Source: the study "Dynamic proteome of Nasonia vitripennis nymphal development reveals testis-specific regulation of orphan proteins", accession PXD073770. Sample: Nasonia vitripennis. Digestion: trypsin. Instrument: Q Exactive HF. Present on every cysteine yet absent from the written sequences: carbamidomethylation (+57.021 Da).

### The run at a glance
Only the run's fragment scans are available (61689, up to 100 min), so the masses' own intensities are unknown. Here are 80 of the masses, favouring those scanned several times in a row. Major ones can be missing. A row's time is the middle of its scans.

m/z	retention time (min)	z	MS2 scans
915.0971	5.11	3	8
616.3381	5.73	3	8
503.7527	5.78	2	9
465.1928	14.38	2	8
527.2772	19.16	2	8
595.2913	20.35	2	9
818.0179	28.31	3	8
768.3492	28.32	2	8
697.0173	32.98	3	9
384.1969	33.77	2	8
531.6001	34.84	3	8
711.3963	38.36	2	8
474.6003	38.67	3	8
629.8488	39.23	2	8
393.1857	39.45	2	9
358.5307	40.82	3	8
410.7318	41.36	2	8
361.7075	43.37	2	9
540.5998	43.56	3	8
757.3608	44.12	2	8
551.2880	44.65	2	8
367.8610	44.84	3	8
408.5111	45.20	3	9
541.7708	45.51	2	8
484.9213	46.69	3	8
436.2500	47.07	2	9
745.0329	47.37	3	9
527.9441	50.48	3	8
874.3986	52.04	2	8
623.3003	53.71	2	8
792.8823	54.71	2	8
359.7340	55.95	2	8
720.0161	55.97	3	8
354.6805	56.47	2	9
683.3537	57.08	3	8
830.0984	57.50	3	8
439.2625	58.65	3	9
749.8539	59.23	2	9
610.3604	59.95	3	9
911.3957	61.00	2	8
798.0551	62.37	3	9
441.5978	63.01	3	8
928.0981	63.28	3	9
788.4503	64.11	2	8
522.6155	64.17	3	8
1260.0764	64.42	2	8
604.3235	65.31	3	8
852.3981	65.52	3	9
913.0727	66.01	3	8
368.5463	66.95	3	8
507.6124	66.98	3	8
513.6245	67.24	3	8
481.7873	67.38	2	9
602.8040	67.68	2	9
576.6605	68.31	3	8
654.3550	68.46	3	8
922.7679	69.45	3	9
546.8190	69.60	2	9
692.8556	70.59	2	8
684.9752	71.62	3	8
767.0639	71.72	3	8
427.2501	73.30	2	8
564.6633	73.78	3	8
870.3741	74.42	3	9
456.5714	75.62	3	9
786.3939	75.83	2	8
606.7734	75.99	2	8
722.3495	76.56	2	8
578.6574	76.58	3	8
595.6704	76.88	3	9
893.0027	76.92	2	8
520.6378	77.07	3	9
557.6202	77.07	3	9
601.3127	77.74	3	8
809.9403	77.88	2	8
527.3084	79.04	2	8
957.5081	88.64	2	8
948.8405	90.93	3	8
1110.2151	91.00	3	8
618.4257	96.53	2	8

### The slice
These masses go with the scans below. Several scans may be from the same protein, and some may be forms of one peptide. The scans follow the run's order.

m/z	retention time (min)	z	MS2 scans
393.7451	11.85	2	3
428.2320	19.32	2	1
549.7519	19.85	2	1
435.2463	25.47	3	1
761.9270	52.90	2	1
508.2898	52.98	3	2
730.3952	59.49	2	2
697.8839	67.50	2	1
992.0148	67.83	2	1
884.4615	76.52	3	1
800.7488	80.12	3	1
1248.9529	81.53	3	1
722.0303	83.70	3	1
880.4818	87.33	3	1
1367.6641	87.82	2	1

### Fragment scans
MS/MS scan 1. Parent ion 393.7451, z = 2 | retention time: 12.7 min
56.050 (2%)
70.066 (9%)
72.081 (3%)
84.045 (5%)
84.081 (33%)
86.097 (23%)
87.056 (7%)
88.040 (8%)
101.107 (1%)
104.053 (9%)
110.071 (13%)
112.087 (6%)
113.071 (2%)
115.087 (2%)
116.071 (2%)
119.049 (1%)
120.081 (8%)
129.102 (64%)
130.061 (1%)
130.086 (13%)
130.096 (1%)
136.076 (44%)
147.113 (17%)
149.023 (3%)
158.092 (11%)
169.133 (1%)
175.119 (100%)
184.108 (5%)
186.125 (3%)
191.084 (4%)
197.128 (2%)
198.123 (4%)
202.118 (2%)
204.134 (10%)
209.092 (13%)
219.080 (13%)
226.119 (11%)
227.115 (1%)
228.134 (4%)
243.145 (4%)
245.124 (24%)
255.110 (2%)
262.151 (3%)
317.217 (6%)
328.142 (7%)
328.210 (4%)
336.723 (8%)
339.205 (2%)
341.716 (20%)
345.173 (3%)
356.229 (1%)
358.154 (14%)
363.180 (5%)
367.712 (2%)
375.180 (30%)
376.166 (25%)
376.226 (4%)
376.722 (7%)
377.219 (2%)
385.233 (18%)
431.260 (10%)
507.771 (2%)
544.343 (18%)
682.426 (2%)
Peak annotations: [(147.113, "y1"), (204.134, "y2"), (317.217, "y3"), (431.260, "y4"), (544.343, "y5"), (336.723, "y6^2"), (243.145, "b2"), (356.229, "b3"), (129.102, "y1-18"), (130.086, "y1-17"), (186.125, "y2-18"), (328.210, "y6-17^2"), (226.119, "b2-17"), (339.205, "b3-17"), (87.056, "a1"), (385.233, "precursor-17^2"), (84.081, "imm K-17"), (86.097, "imm L/I"), (101.107, "imm K")]
Putative peptide: NKINLGK (0.99)

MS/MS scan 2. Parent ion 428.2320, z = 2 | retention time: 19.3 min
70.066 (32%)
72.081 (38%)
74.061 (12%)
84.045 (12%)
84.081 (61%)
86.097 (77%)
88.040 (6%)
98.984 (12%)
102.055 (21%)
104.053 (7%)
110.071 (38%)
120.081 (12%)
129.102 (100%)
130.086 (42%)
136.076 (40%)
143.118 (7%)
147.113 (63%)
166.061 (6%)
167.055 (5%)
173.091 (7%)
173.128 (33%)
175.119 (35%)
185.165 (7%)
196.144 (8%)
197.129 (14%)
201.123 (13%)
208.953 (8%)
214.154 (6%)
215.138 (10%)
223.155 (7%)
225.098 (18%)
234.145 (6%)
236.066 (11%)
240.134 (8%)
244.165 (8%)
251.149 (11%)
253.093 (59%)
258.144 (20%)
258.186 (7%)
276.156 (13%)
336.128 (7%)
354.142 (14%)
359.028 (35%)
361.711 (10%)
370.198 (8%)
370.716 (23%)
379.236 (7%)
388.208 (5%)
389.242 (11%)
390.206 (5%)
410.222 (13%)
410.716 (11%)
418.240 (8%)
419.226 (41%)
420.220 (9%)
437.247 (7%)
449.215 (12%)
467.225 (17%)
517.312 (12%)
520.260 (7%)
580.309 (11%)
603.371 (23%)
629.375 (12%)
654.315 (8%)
Peak annotations: [(147.113, "y1"), (276.156, "y2"), (389.242, "y3"), (603.371, "y5"), (370.716, "y6^2"), (253.093, "b2"), (354.142, "b3"), (467.225, "b4"), (580.309, "b5"), (129.102, "y1-18"), (130.086, "y1-17"), (258.144, "y2-18"), (361.711, "y6-18^2"), (336.128, "b3-18"), (449.215, "b4-18"), (88.040, "a1"), (225.098, "a2"), (419.226, "precursor-18^2"), (197.129, "TL-18 internal"), (215.138, "TL internal"), (74.061, "imm T"), (84.045, "imm E-18"), (84.081, "imm K-17"), (86.097, "imm L/I"), (102.055, "imm E"), (110.071, "imm H")]
Putative peptide: DHTLLEK (0.99)

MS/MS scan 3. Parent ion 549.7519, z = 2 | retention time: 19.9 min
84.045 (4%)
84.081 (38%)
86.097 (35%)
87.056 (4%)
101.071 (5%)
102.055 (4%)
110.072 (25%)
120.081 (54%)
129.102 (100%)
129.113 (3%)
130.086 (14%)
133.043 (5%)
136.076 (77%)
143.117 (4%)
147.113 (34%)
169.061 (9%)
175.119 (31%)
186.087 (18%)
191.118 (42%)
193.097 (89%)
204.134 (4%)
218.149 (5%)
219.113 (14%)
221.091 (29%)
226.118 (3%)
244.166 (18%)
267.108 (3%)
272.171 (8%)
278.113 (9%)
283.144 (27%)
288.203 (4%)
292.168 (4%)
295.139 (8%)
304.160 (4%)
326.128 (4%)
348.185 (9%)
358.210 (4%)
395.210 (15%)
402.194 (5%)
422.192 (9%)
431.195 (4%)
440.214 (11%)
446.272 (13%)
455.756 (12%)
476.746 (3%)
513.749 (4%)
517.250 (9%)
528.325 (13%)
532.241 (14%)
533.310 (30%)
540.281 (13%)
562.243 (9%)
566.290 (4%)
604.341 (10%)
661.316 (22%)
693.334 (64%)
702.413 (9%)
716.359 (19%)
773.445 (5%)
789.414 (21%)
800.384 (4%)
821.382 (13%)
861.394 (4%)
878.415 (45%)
Peak annotations: [(175.119, "y1"), (288.203, "y2"), (446.272, "y4"), (533.310, "y5"), (693.334, "y6"), (878.415, "y8"), (221.091, "b2"), (278.113, "b3"), (402.194, "y7-18^2"), (861.394, "y8-17"), (431.195, "y8-17^2"), (193.097, "a2"), (84.045, "imm Q-17"), (86.097, "imm L/I"), (101.071, "imm Q"), (129.113, "imm R"), (133.043, "imm C(cam)"), (136.076, "imm Y")]
Putative peptide: GYGQCSGTIR (0.99)

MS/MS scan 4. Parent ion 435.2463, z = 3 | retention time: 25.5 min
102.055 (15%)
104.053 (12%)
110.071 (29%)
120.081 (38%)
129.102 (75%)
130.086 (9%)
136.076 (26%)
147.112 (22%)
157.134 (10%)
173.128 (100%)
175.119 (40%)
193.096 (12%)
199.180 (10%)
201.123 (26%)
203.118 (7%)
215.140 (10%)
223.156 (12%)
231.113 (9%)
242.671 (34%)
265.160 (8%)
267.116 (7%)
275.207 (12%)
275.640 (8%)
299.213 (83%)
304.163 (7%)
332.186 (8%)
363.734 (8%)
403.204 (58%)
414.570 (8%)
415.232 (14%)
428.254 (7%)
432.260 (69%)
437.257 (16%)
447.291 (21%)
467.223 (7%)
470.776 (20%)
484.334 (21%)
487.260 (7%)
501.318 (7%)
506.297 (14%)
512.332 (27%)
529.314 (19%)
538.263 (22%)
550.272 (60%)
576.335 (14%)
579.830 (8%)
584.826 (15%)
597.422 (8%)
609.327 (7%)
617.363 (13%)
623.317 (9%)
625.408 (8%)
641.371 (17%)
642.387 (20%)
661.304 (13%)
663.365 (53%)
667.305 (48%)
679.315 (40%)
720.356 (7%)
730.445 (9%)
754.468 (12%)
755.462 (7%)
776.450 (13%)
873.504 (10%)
Peak annotations: [(175.119, "y1"), (403.204, "y4"), (550.272, "y5"), (275.640, "y5^2"), (679.315, "y6"), (512.332, "b5"), (625.408, "b6"), (661.304, "y6-18"), (470.776, "b9-18^2"), (484.334, "a5"), (597.422, "a6"), (102.055, "imm E"), (120.081, "imm F")]
Putative peptide: RKGGIIEFGGNR (0.90)
Probably co-isolated: KFGVPLSETAKK/3 at m/z 435.59, with y1 147.112, y2 275.207, b4 432.260, y4 447.291, b5 529.314, y5 576.335, y6 663.365, y7 776.450, y8 873.504

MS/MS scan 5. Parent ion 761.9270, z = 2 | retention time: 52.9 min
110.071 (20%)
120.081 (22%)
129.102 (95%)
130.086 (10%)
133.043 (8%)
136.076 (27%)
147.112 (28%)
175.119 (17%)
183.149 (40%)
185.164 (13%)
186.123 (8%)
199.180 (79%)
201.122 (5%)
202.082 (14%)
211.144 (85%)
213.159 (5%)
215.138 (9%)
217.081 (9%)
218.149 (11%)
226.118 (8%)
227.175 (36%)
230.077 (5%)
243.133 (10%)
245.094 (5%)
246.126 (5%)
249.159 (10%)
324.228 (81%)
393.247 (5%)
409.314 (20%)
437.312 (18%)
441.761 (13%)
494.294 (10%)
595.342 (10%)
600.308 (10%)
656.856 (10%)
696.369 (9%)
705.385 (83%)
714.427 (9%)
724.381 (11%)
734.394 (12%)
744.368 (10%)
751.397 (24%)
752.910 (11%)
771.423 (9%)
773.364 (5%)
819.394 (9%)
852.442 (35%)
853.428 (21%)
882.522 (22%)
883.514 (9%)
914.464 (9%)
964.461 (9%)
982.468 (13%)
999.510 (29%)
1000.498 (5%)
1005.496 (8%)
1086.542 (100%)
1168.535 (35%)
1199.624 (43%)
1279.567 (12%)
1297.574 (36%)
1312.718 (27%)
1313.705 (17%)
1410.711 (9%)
Peak annotations: [(147.112, "y1"), (751.397, "y8"), (852.442, "y9"), (999.510, "y10"), (1086.542, "y11"), (1199.624, "y12"), (1312.718, "y13"), (656.856, "y13^2"), (705.385, "y14^2"), (211.144, "b2"), (324.228, "b3"), (437.312, "b4"), (129.102, "y1-18"), (130.086, "y1-17"), (183.149, "a2"), (409.314, "a4"), (186.123, "GK internal"), (201.122, "IS internal"), (120.081, "imm F")]
Putative peptide: IPLISFTGSTSSGKK (0.99)
Probably co-isolated: LLEGEEEETYLAK/2 at m/z 762.38, with y2 218.149, b2 227.175, y4 494.294, y5 595.342, y6 724.381, y7 853.428, y8 982.468, y10 1168.535, y11 1297.574

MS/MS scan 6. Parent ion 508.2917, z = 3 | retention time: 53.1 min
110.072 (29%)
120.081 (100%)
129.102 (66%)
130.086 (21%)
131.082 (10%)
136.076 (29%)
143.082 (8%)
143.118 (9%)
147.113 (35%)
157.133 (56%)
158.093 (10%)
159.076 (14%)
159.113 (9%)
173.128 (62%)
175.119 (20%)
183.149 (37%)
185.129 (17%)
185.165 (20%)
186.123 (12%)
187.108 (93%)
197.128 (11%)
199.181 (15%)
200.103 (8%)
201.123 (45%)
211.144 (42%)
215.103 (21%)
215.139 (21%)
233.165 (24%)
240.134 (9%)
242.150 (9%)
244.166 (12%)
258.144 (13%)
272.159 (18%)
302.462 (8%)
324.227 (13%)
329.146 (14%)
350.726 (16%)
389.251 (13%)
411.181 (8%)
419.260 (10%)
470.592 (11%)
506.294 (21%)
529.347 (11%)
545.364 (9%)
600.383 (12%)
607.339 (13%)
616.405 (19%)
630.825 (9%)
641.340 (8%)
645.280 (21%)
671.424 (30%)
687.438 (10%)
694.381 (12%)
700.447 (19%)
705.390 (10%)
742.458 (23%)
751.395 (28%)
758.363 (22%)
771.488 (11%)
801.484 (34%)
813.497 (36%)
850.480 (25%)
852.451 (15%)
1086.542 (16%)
Same neutral mass as scan 5, at another charge and at about the same time. Recurring here: that scan's b2, b3, y1, y8, y9, y11 and y14^2.
Peak annotations: [(147.113, "y1"), (419.260, "y4"), (506.294, "y5"), (607.339, "y6"), (694.381, "y7"), (751.395, "y8"), (852.451, "y9"), (1086.542, "y11"), (705.390, "y14^2"), (470.592, "y14^3"), (211.144, "b2"), (324.227, "b3"), (671.424, "b6"), (129.102, "y1-18"), (130.086, "y1-17"), (183.149, "a2"), (120.081, "imm F")]
Putative peptide: IPLISFTGSTSSGKK (0.90)

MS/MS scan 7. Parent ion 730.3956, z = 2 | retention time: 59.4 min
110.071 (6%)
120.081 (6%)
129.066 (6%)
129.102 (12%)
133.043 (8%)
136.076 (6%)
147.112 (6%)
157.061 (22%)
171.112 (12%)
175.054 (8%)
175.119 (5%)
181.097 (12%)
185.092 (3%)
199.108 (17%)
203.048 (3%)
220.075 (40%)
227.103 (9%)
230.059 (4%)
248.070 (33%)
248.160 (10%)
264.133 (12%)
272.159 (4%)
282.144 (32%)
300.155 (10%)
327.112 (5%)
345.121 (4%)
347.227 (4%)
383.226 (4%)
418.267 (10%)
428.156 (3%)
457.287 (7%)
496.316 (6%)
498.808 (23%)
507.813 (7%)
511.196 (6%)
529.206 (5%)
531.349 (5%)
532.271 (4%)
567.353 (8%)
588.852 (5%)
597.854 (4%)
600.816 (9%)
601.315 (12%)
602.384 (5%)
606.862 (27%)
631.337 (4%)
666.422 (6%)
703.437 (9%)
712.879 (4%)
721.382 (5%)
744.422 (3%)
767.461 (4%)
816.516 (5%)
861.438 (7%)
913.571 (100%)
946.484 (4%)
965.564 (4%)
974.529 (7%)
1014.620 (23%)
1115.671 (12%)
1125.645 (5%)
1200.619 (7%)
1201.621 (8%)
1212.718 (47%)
Peak annotations: [(147.112, "y1"), (248.160, "y2"), (347.227, "y3"), (418.267, "y4"), (531.349, "y5"), (602.384, "y6"), (703.437, "y7"), (816.516, "y8"), (913.571, "y9"), (457.287, "y9^2"), (1014.620, "y10"), (507.813, "y10^2"), (1115.671, "y11"), (1212.718, "y12"), (606.862, "y12^2"), (248.070, "b2"), (345.121, "b3"), (129.102, "y1-18"), (498.808, "y10-18^2"), (597.854, "y12-18^2"), (230.059, "b2-18"), (327.112, "b3-18"), (428.156, "b4-18"), (529.206, "b5-18"), (133.043, "a1"), (220.075, "a2"), (721.382, "precursor-18^2"), (171.112, "AV internal"), (181.097, "PT-18 internal"), (185.092, "SP internal"), (199.108, "PT internal"), (272.159, "AVT internal"), (282.144, "PTT-18 internal"), (300.155, "PTT internal"), (383.226, "PLTA internal"), (496.316, "PLTAI internal"), (567.353, "PLTAIA internal")]
Putative peptide: CSPTTPLTAIAVTK (0.99)

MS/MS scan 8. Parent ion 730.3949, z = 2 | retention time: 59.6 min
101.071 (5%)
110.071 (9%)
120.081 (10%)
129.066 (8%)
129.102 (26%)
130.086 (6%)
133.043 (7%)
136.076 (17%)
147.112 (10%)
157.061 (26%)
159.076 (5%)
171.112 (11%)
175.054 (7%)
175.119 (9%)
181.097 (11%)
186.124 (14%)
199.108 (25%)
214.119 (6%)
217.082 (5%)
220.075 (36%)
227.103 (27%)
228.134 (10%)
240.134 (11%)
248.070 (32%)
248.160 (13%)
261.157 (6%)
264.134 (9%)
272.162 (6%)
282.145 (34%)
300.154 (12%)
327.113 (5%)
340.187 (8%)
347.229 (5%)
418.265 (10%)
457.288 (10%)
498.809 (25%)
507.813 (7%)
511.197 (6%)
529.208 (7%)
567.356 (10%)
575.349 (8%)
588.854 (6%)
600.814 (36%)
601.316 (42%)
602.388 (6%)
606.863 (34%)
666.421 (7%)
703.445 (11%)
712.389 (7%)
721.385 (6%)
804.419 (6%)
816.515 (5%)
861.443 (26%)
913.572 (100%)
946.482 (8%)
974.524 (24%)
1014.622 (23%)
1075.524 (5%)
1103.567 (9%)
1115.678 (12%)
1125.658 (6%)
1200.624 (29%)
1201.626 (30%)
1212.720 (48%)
The same precursor as scan 7 and at about the same time. Recurring here: scan 7's y8, y9, y9^2, y10, y10^2, y11, y12 and y12^2.
Peak annotations: [(147.112, "y1"), (248.160, "y2"), (347.229, "y3"), (418.265, "y4"), (602.388, "y6"), (816.515, "y8"), (913.572, "y9"), (457.288, "y9^2"), (1014.622, "y10"), (507.813, "y10^2"), (1115.678, "y11"), (1212.720, "y12"), (606.863, "y12^2"), (248.070, "b2"), (129.102, "y1-18"), (130.086, "y1-17"), (498.809, "y10-18^2"), (327.113, "b3-18"), (529.208, "b5-18"), (133.043, "a1"), (220.075, "a2"), (721.385, "precursor-18^2"), (171.112, "AV internal"), (181.097, "PT-18 internal"), (199.108, "PT internal"), (272.162, "AVT internal"), (282.145, "PTT-18 internal"), (300.154, "PTT internal")]
Putative peptide: CSPTTPLTAIAVTK (0.99)

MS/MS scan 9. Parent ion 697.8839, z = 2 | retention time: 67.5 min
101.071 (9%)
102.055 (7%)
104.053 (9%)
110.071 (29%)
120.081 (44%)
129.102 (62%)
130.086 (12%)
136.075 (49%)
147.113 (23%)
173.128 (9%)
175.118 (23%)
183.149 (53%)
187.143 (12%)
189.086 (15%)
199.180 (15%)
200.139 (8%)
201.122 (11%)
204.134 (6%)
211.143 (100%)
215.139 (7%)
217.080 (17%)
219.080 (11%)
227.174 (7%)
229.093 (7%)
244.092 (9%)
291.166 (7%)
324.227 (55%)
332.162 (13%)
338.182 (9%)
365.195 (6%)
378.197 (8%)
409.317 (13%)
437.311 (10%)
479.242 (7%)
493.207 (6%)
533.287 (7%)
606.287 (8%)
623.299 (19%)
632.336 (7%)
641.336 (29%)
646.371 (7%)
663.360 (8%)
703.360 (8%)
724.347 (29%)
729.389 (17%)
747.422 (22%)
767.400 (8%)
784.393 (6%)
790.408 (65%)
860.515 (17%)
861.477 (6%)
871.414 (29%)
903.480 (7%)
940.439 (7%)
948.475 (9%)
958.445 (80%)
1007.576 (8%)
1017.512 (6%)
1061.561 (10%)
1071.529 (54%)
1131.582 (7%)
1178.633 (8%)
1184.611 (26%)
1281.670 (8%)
Compared with scan 5, this peptide measures about 128.09 Da lighter. The peaks in common include scan 5's b2, b3, b4 and y1. Shifted by that mass: that scan's y8 to 623.299 (y7 here), y9 to 724.347 (y8 here), y10 to 871.414 (y9 here), y11 to 958.445 (y10 here), y12 to 1071.529 (y11 here).
Peak annotations: [(147.113, "y1"), (204.134, "y2"), (291.166, "y3"), (378.197, "y4"), (479.242, "y5"), (623.299, "y7"), (724.347, "y8"), (871.414, "y9"), (958.445, "y10"), (1071.529, "y11"), (1184.611, "y12"), (1281.670, "y13"), (641.336, "y13^2"), (211.143, "b2"), (324.227, "b3"), (437.311, "b4"), (129.102, "y1-18"), (130.086, "y1-17"), (940.439, "y10-18"), (632.336, "y13-18^2"), (183.149, "a2"), (409.317, "a4"), (173.128, "IS-28 internal"), (189.086, "ST internal"), (199.180, "LI-28 internal"), (201.122, "IS internal"), (227.174, "LI internal"), (120.081, "imm F")]
Putative peptide: IPLISFTGSTSSGK (0.90)
Probably co-isolated: YTNNIPEIFER/2 at m/z 698.35, with y1 175.118, b4 493.207, b5 606.287, y6 790.408, y9 1131.582

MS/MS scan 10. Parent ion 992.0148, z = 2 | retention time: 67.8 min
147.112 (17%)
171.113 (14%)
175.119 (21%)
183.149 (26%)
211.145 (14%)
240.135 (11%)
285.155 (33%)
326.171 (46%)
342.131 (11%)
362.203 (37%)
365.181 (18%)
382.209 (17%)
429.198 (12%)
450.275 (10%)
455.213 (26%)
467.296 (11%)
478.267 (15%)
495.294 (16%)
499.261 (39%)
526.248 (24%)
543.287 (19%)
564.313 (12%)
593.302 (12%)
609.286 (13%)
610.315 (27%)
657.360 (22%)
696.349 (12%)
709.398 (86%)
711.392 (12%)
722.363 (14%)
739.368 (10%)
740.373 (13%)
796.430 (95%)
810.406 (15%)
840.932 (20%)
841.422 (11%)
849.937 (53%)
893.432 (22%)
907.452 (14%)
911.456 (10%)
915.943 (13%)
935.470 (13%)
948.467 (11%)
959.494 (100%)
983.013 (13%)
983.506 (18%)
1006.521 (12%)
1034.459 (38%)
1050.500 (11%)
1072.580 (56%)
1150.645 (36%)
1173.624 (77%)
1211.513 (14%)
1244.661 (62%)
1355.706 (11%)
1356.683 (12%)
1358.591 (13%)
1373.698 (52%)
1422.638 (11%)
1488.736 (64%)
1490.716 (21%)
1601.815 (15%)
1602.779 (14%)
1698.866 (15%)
Peak annotations: [(147.112, "y1"), (362.203, "y3"), (499.261, "y4"), (709.398, "y6"), (796.430, "y7"), (959.494, "y8"), (1072.580, "y9"), (1173.624, "y10"), (1244.661, "y11"), (1373.698, "y12"), (1488.736, "y13"), (1601.815, "y14"), (1698.866, "y15"), (849.937, "y15^2"), (935.470, "y17^2"), (171.113, "b2"), (285.155, "b3"), (382.209, "b4"), (495.294, "b5"), (610.315, "b6"), (739.368, "b7"), (810.406, "b8"), (1356.683, "y12-17"), (840.932, "y15-18^2"), (841.422, "y15-17^2"), (365.181, "b4-17"), (478.267, "b5-17"), (893.432, "b9-18"), (1006.521, "b10-18"), (467.296, "a5"), (983.013, "precursor-18^2"), (983.506, "precursor-17^2"), (183.149, "PL-28 internal"), (211.145, "PL internal"), (326.171, "PLD internal"), (429.198, "LDEA internal"), (455.213, "PLDE internal"), (526.248, "PLDEA internal")]
Putative peptide: IGNPLDEATLYSPLHSQK (0.99)

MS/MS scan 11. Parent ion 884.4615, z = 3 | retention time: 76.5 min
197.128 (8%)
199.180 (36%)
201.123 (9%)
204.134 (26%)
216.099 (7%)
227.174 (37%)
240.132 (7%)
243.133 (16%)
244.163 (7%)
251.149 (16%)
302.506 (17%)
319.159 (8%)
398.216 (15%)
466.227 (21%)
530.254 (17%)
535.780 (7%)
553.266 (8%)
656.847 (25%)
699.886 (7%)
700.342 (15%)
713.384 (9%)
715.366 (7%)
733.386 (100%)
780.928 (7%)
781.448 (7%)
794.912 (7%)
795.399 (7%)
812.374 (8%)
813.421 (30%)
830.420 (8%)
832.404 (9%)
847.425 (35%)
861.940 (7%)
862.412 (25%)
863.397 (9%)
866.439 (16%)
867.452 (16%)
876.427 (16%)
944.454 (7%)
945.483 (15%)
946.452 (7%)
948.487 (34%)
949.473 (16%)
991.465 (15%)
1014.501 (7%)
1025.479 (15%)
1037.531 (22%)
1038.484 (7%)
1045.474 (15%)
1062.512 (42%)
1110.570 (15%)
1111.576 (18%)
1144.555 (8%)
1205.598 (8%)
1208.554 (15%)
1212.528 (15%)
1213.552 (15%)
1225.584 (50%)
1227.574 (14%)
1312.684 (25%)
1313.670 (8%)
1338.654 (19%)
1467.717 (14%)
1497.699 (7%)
Peak annotations: [(204.134, "y2"), (319.159, "y3"), (466.227, "y4"), (733.386, "y7"), (847.425, "y8"), (948.487, "y9"), (1062.512, "y10"), (1225.584, "y11"), (1338.654, "y12"), (1467.717, "y13"), (201.123, "b2"), (553.266, "b5"), (700.342, "b6"), (813.421, "b7"), (535.780, "b9^2"), (1312.684, "b11"), (656.847, "b11^2"), (713.384, "b12^2"), (794.912, "b13^2"), (715.366, "y7-18"), (1045.474, "y10-17"), (1208.554, "y11-17"), (795.399, "b7-18"), (398.216, "b7-18^2"), (216.099, "NT internal"), (243.133, "EL internal"), (530.254, "PGLFD internal")]
Putative peptide: ISNHTFLKELEIYNTNPGLFDGK at M+1 (0.99)

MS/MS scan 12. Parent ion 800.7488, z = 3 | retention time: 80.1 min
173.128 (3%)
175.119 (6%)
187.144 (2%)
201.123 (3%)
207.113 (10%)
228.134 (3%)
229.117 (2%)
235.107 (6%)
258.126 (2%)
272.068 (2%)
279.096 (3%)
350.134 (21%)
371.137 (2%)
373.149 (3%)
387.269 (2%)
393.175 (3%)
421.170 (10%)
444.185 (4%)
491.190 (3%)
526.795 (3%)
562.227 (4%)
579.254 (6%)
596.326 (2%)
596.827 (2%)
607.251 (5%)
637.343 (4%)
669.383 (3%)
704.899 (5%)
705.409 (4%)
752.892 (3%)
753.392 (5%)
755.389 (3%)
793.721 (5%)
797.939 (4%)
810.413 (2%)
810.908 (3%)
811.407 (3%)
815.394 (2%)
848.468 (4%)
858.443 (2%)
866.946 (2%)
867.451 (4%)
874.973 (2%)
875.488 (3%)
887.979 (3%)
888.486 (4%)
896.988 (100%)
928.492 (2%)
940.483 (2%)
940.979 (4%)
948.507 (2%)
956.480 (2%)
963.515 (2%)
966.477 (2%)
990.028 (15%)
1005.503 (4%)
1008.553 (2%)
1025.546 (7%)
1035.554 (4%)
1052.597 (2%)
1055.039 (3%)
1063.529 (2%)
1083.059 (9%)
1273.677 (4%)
Peak annotations: [(175.119, "y1"), (387.269, "y3"), (526.795, "y9^2"), (669.383, "y12^2"), (704.899, "y13^2"), (797.939, "y14^2"), (848.468, "y15^2"), (896.988, "y16^2"), (990.028, "y17^2"), (1025.546, "y18^2"), (1083.059, "y19^2"), (235.107, "b2"), (350.134, "b3"), (421.170, "b4"), (607.251, "b5"), (1063.529, "b19^2"), (1035.554, "y9-17"), (887.979, "y16-18^2"), (207.113, "a2"), (393.175, "a4"), (579.254, "a5"), (279.096, "YD internal"), (373.149, "DAW internal"), (888.486, "y16-18^2+i")]
Putative peptide: AYDAWPTWAALTPPERGEIVR at M+1 (0.99)

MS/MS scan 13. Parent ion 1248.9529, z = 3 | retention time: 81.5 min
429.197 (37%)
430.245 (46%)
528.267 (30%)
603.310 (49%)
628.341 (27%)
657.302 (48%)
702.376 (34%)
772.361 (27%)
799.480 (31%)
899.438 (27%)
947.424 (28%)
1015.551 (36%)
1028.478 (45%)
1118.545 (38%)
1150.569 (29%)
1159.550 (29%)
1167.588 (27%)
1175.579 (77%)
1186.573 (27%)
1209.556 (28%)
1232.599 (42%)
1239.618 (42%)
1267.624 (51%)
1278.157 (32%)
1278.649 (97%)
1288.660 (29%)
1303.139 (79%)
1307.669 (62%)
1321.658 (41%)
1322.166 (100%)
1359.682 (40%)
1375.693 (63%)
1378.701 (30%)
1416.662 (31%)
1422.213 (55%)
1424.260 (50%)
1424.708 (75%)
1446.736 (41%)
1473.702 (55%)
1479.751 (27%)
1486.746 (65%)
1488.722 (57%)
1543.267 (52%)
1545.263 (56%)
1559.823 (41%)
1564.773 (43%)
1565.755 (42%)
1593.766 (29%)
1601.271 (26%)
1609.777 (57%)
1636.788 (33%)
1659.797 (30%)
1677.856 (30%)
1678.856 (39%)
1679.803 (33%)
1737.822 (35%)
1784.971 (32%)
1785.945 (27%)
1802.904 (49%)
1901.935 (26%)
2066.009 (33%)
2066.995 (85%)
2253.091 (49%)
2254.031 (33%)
Peak annotations: [(1307.669, "y12"), (1564.773, "y14"), (1278.649, "y24^2"), (1322.166, "y25^2"), (1378.701, "y26^2"), (1422.213, "y27^2"), (1486.746, "y28^2"), (1543.267, "y29^2"), (1678.856, "y32^2"), (772.361, "b8"), (1267.624, "b25^2")]
Putative peptide: WGGSGDVIESISPASGCVIAHVQ[Deamidated]QPTLNEAYSAITK at M+1 (0.40) / WGGSGDVIESISPASGCVIAHVQQ[Deamidated]PTLNEAYSAITK at M+1 (0.40)

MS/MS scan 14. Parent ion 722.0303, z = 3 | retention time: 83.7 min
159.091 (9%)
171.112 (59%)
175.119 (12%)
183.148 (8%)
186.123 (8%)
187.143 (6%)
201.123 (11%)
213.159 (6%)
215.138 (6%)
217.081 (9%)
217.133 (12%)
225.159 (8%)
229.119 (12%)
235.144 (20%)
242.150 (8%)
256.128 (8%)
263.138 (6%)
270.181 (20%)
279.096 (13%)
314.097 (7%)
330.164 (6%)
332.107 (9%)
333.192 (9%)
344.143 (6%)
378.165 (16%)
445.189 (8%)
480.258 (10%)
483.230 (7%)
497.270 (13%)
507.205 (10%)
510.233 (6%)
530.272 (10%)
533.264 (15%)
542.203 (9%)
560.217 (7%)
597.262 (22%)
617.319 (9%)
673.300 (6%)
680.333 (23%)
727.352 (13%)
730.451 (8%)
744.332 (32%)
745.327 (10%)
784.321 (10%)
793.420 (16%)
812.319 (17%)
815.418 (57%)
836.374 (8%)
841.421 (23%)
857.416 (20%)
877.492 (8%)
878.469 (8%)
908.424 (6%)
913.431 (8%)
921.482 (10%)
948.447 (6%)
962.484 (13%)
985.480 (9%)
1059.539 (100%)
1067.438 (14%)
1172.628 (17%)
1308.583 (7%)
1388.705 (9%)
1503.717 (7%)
Peak annotations: [(333.192, "y2"), (480.258, "y3"), (617.319, "y4"), (815.418, "y6"), (962.484, "y7"), (1059.539, "y8"), (530.272, "y8^2"), (1172.628, "y9"), (1388.705, "y11"), (1503.717, "y12"), (171.112, "b2"), (270.181, "b3"), (857.416, "y14-18^2"), (314.097, "DSE-18 internal"), (330.164, "SEL internal"), (332.107, "DSE internal"), (344.143, "DLD internal"), (378.165, "VYD internal"), (445.189, "LDSE internal"), (507.205, "YDLD internal"), (727.352, "PFPTHF internal"), (159.091, "imm W")]
Putative peptide: AVVYDLDSELPFPTHFWK (0.99)

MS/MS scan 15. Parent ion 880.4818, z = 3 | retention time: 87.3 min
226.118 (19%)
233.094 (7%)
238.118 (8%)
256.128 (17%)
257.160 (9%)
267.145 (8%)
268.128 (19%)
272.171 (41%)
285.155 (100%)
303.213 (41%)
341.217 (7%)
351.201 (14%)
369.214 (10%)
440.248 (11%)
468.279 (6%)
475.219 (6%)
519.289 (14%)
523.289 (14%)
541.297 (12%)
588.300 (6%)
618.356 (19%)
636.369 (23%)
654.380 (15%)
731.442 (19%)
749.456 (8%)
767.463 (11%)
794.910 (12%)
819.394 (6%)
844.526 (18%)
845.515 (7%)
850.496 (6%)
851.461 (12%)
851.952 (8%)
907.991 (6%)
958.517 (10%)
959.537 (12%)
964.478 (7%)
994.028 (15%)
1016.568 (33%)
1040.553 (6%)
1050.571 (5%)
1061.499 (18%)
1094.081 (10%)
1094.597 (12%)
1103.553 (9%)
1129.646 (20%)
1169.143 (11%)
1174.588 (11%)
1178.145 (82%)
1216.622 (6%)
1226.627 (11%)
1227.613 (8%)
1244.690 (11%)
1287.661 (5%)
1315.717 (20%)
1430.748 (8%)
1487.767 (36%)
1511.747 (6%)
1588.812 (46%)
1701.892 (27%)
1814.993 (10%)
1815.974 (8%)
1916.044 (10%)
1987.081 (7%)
Peak annotations: [(303.213, "y2"), (519.289, "y4"), (618.356, "y5"), (731.442, "y6"), (844.526, "y7"), (959.537, "y8"), (1016.568, "y9"), (1129.646, "y10"), (1244.690, "y11"), (1315.717, "y12"), (1430.748, "y13"), (1487.767, "y14"), (1588.812, "y15"), (794.910, "y15^2"), (1701.892, "y16"), (851.461, "y16^2"), (1814.993, "y17"), (907.991, "y17^2"), (1916.044, "y18"), (958.517, "y18^2"), (1987.081, "y19"), (994.028, "y19^2"), (1050.571, "y20^2"), (1094.081, "y21^2"), (1178.145, "y23^2"), (285.155, "b3"), (1169.143, "y23-18^2"), (267.145, "b3-18"), (268.128, "b3-17"), (257.160, "a3"), (238.118, "PAS-18 internal"), (256.128, "PAS internal"), (369.214, "IPAS internal"), (440.248, "PASIA internal"), (541.297, "PASIAT internal")]
Putative peptide: NGIPASIATLLTGDADIGDILVTDKR (0.99)
Probably co-isolated: TMLELINQLDGFDPR/2 at m/z 881.45, with b2 233.094, y2 272.171, b4 475.219, b5 588.300, y7 819.394, y9 1061.499, y10 1174.588, y11 1287.661

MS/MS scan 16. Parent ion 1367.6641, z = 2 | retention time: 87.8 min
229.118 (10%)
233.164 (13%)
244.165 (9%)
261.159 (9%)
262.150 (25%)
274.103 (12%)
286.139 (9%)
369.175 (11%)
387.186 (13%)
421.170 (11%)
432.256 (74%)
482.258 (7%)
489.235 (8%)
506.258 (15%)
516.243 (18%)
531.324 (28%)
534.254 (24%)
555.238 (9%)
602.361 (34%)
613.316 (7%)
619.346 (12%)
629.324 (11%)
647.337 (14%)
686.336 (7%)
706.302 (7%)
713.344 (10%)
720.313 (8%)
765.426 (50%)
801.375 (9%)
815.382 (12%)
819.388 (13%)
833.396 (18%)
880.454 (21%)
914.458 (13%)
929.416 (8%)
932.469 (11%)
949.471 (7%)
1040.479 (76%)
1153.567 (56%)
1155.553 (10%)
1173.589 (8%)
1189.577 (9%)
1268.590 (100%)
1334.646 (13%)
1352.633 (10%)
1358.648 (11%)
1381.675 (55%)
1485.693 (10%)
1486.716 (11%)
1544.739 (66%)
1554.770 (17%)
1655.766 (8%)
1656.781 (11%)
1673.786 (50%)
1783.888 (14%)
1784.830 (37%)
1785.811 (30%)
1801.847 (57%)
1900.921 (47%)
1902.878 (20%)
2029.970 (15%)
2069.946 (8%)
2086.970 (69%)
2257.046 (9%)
Peak annotations: [(262.150, "y2"), (432.256, "y4"), (531.324, "y5"), (602.361, "y6"), (765.426, "y7"), (880.454, "y8"), (1040.479, "y9"), (1153.567, "y10"), (1268.590, "y11"), (1381.675, "y12"), (1544.739, "y13"), (1673.786, "y14"), (1801.847, "y15"), (1900.921, "y16"), (2029.970, "y17"), (2086.970, "y18"), (261.159, "b2"), (534.254, "b5"), (647.337, "b6"), (833.396, "b8"), (932.469, "b9"), (1189.577, "b11"), (1352.633, "b12"), (1655.766, "y14-18"), (1784.830, "y15-17"), (2069.946, "y18-17"), (516.243, "b5-18"), (629.324, "b6-18"), (815.382, "b8-18"), (914.458, "b9-18"), (233.164, "a2"), (506.258, "a5"), (619.346, "a6"), (1358.648, "precursor-17^2"), (229.118, "EV internal"), (274.103, "SEG internal"), (286.139, "GEV internal"), (387.186, "SEGI internal"), (421.170, "QEY internal"), (1656.781, "y14-18+i")]
Putative peptide: IFSEGIGEVQEYIDICDYAVGLSR at M+1 (0.99)

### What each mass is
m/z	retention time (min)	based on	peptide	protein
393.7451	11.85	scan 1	NKINLGK	aldehyde dehydrogenase (NAD(+)) (A0A7M7QQ42)
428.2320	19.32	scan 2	DHTLLEK	aldehyde dehydrogenase (NAD(+)) (A0A7M7QQ42)
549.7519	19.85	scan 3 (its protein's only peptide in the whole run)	GYGQCSGTIR	Kazal-like domain-containing protein (A0A7M7GFR1) (rests on one peptide)
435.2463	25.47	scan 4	RKGGIIEFGGNR	aldehyde dehydrogenase (NAD(+)) (A0A7M7QQ42)
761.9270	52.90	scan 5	IPLISFTGSTSSGKK	aldehyde dehydrogenase (NAD(+)) (A0A7M7QQ42)
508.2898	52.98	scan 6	IPLISFTGSTSSGKK	aldehyde dehydrogenase (NAD(+)) (A0A7M7QQ42)
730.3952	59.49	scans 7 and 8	CSPTTPLTAIAVTK	aldehyde dehydrogenase (NAD(+)) (A0A7M7QQ42)
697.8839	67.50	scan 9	IPLISFTGSTSSGK	aldehyde dehydrogenase (NAD(+)) (A0A7M7QQ42)
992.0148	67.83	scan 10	IGNPLDEATLYSPLHSQK	aldehyde dehydrogenase (NAD(+)) (A0A7M7QQ42)
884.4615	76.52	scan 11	ISNHTFLKELEIYNTNPGLFDGK at M+1	aldehyde dehydrogenase (NAD(+)) (A0A7M7QQ42)
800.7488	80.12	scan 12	AYDAWPTWAALTPPERGEIVR at M+1	aldehyde dehydrogenase (NAD(+)) (A0A7M7QQ42)
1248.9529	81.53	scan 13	WGGSGDVIESISPASGCVIAHVQ[Deamidated]QPTLNEAYSAITK at M+1 (only a guess)	aldehyde dehydrogenase (NAD(+)) (A0A7M7QQ42), if the peptide is right
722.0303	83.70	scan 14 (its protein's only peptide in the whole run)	AVVYDLDSELPFPTHFWK	Protein N-terminal glutamine amidohydrolase (A0A7M7GAU9) (rests on one peptide)
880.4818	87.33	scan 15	NGIPASIATLLTGDADIGDILVTDKR	aldehyde dehydrogenase (NAD(+)) (A0A7M7QQ42)
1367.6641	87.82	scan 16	IFSEGIGEVQEYIDICDYAVGLSR at M+1	aldehyde dehydrogenase (NAD(+)) (A0A7M7QQ42)

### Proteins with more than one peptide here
- Scans 1, 2, 4, 5, 6, 7, 8, 9, 10, 11, 12, 15 and 16: 11 peptides of aldehyde dehydrogenase (NAD(+)) (A0A7M7QQ42). These scans cover residues 25-47, 84-104, 113-119, 128-151, 164-170, 208-221, 230-270, 350-367 and 381-392 of its 512 residues. Scan 13 may belong here too.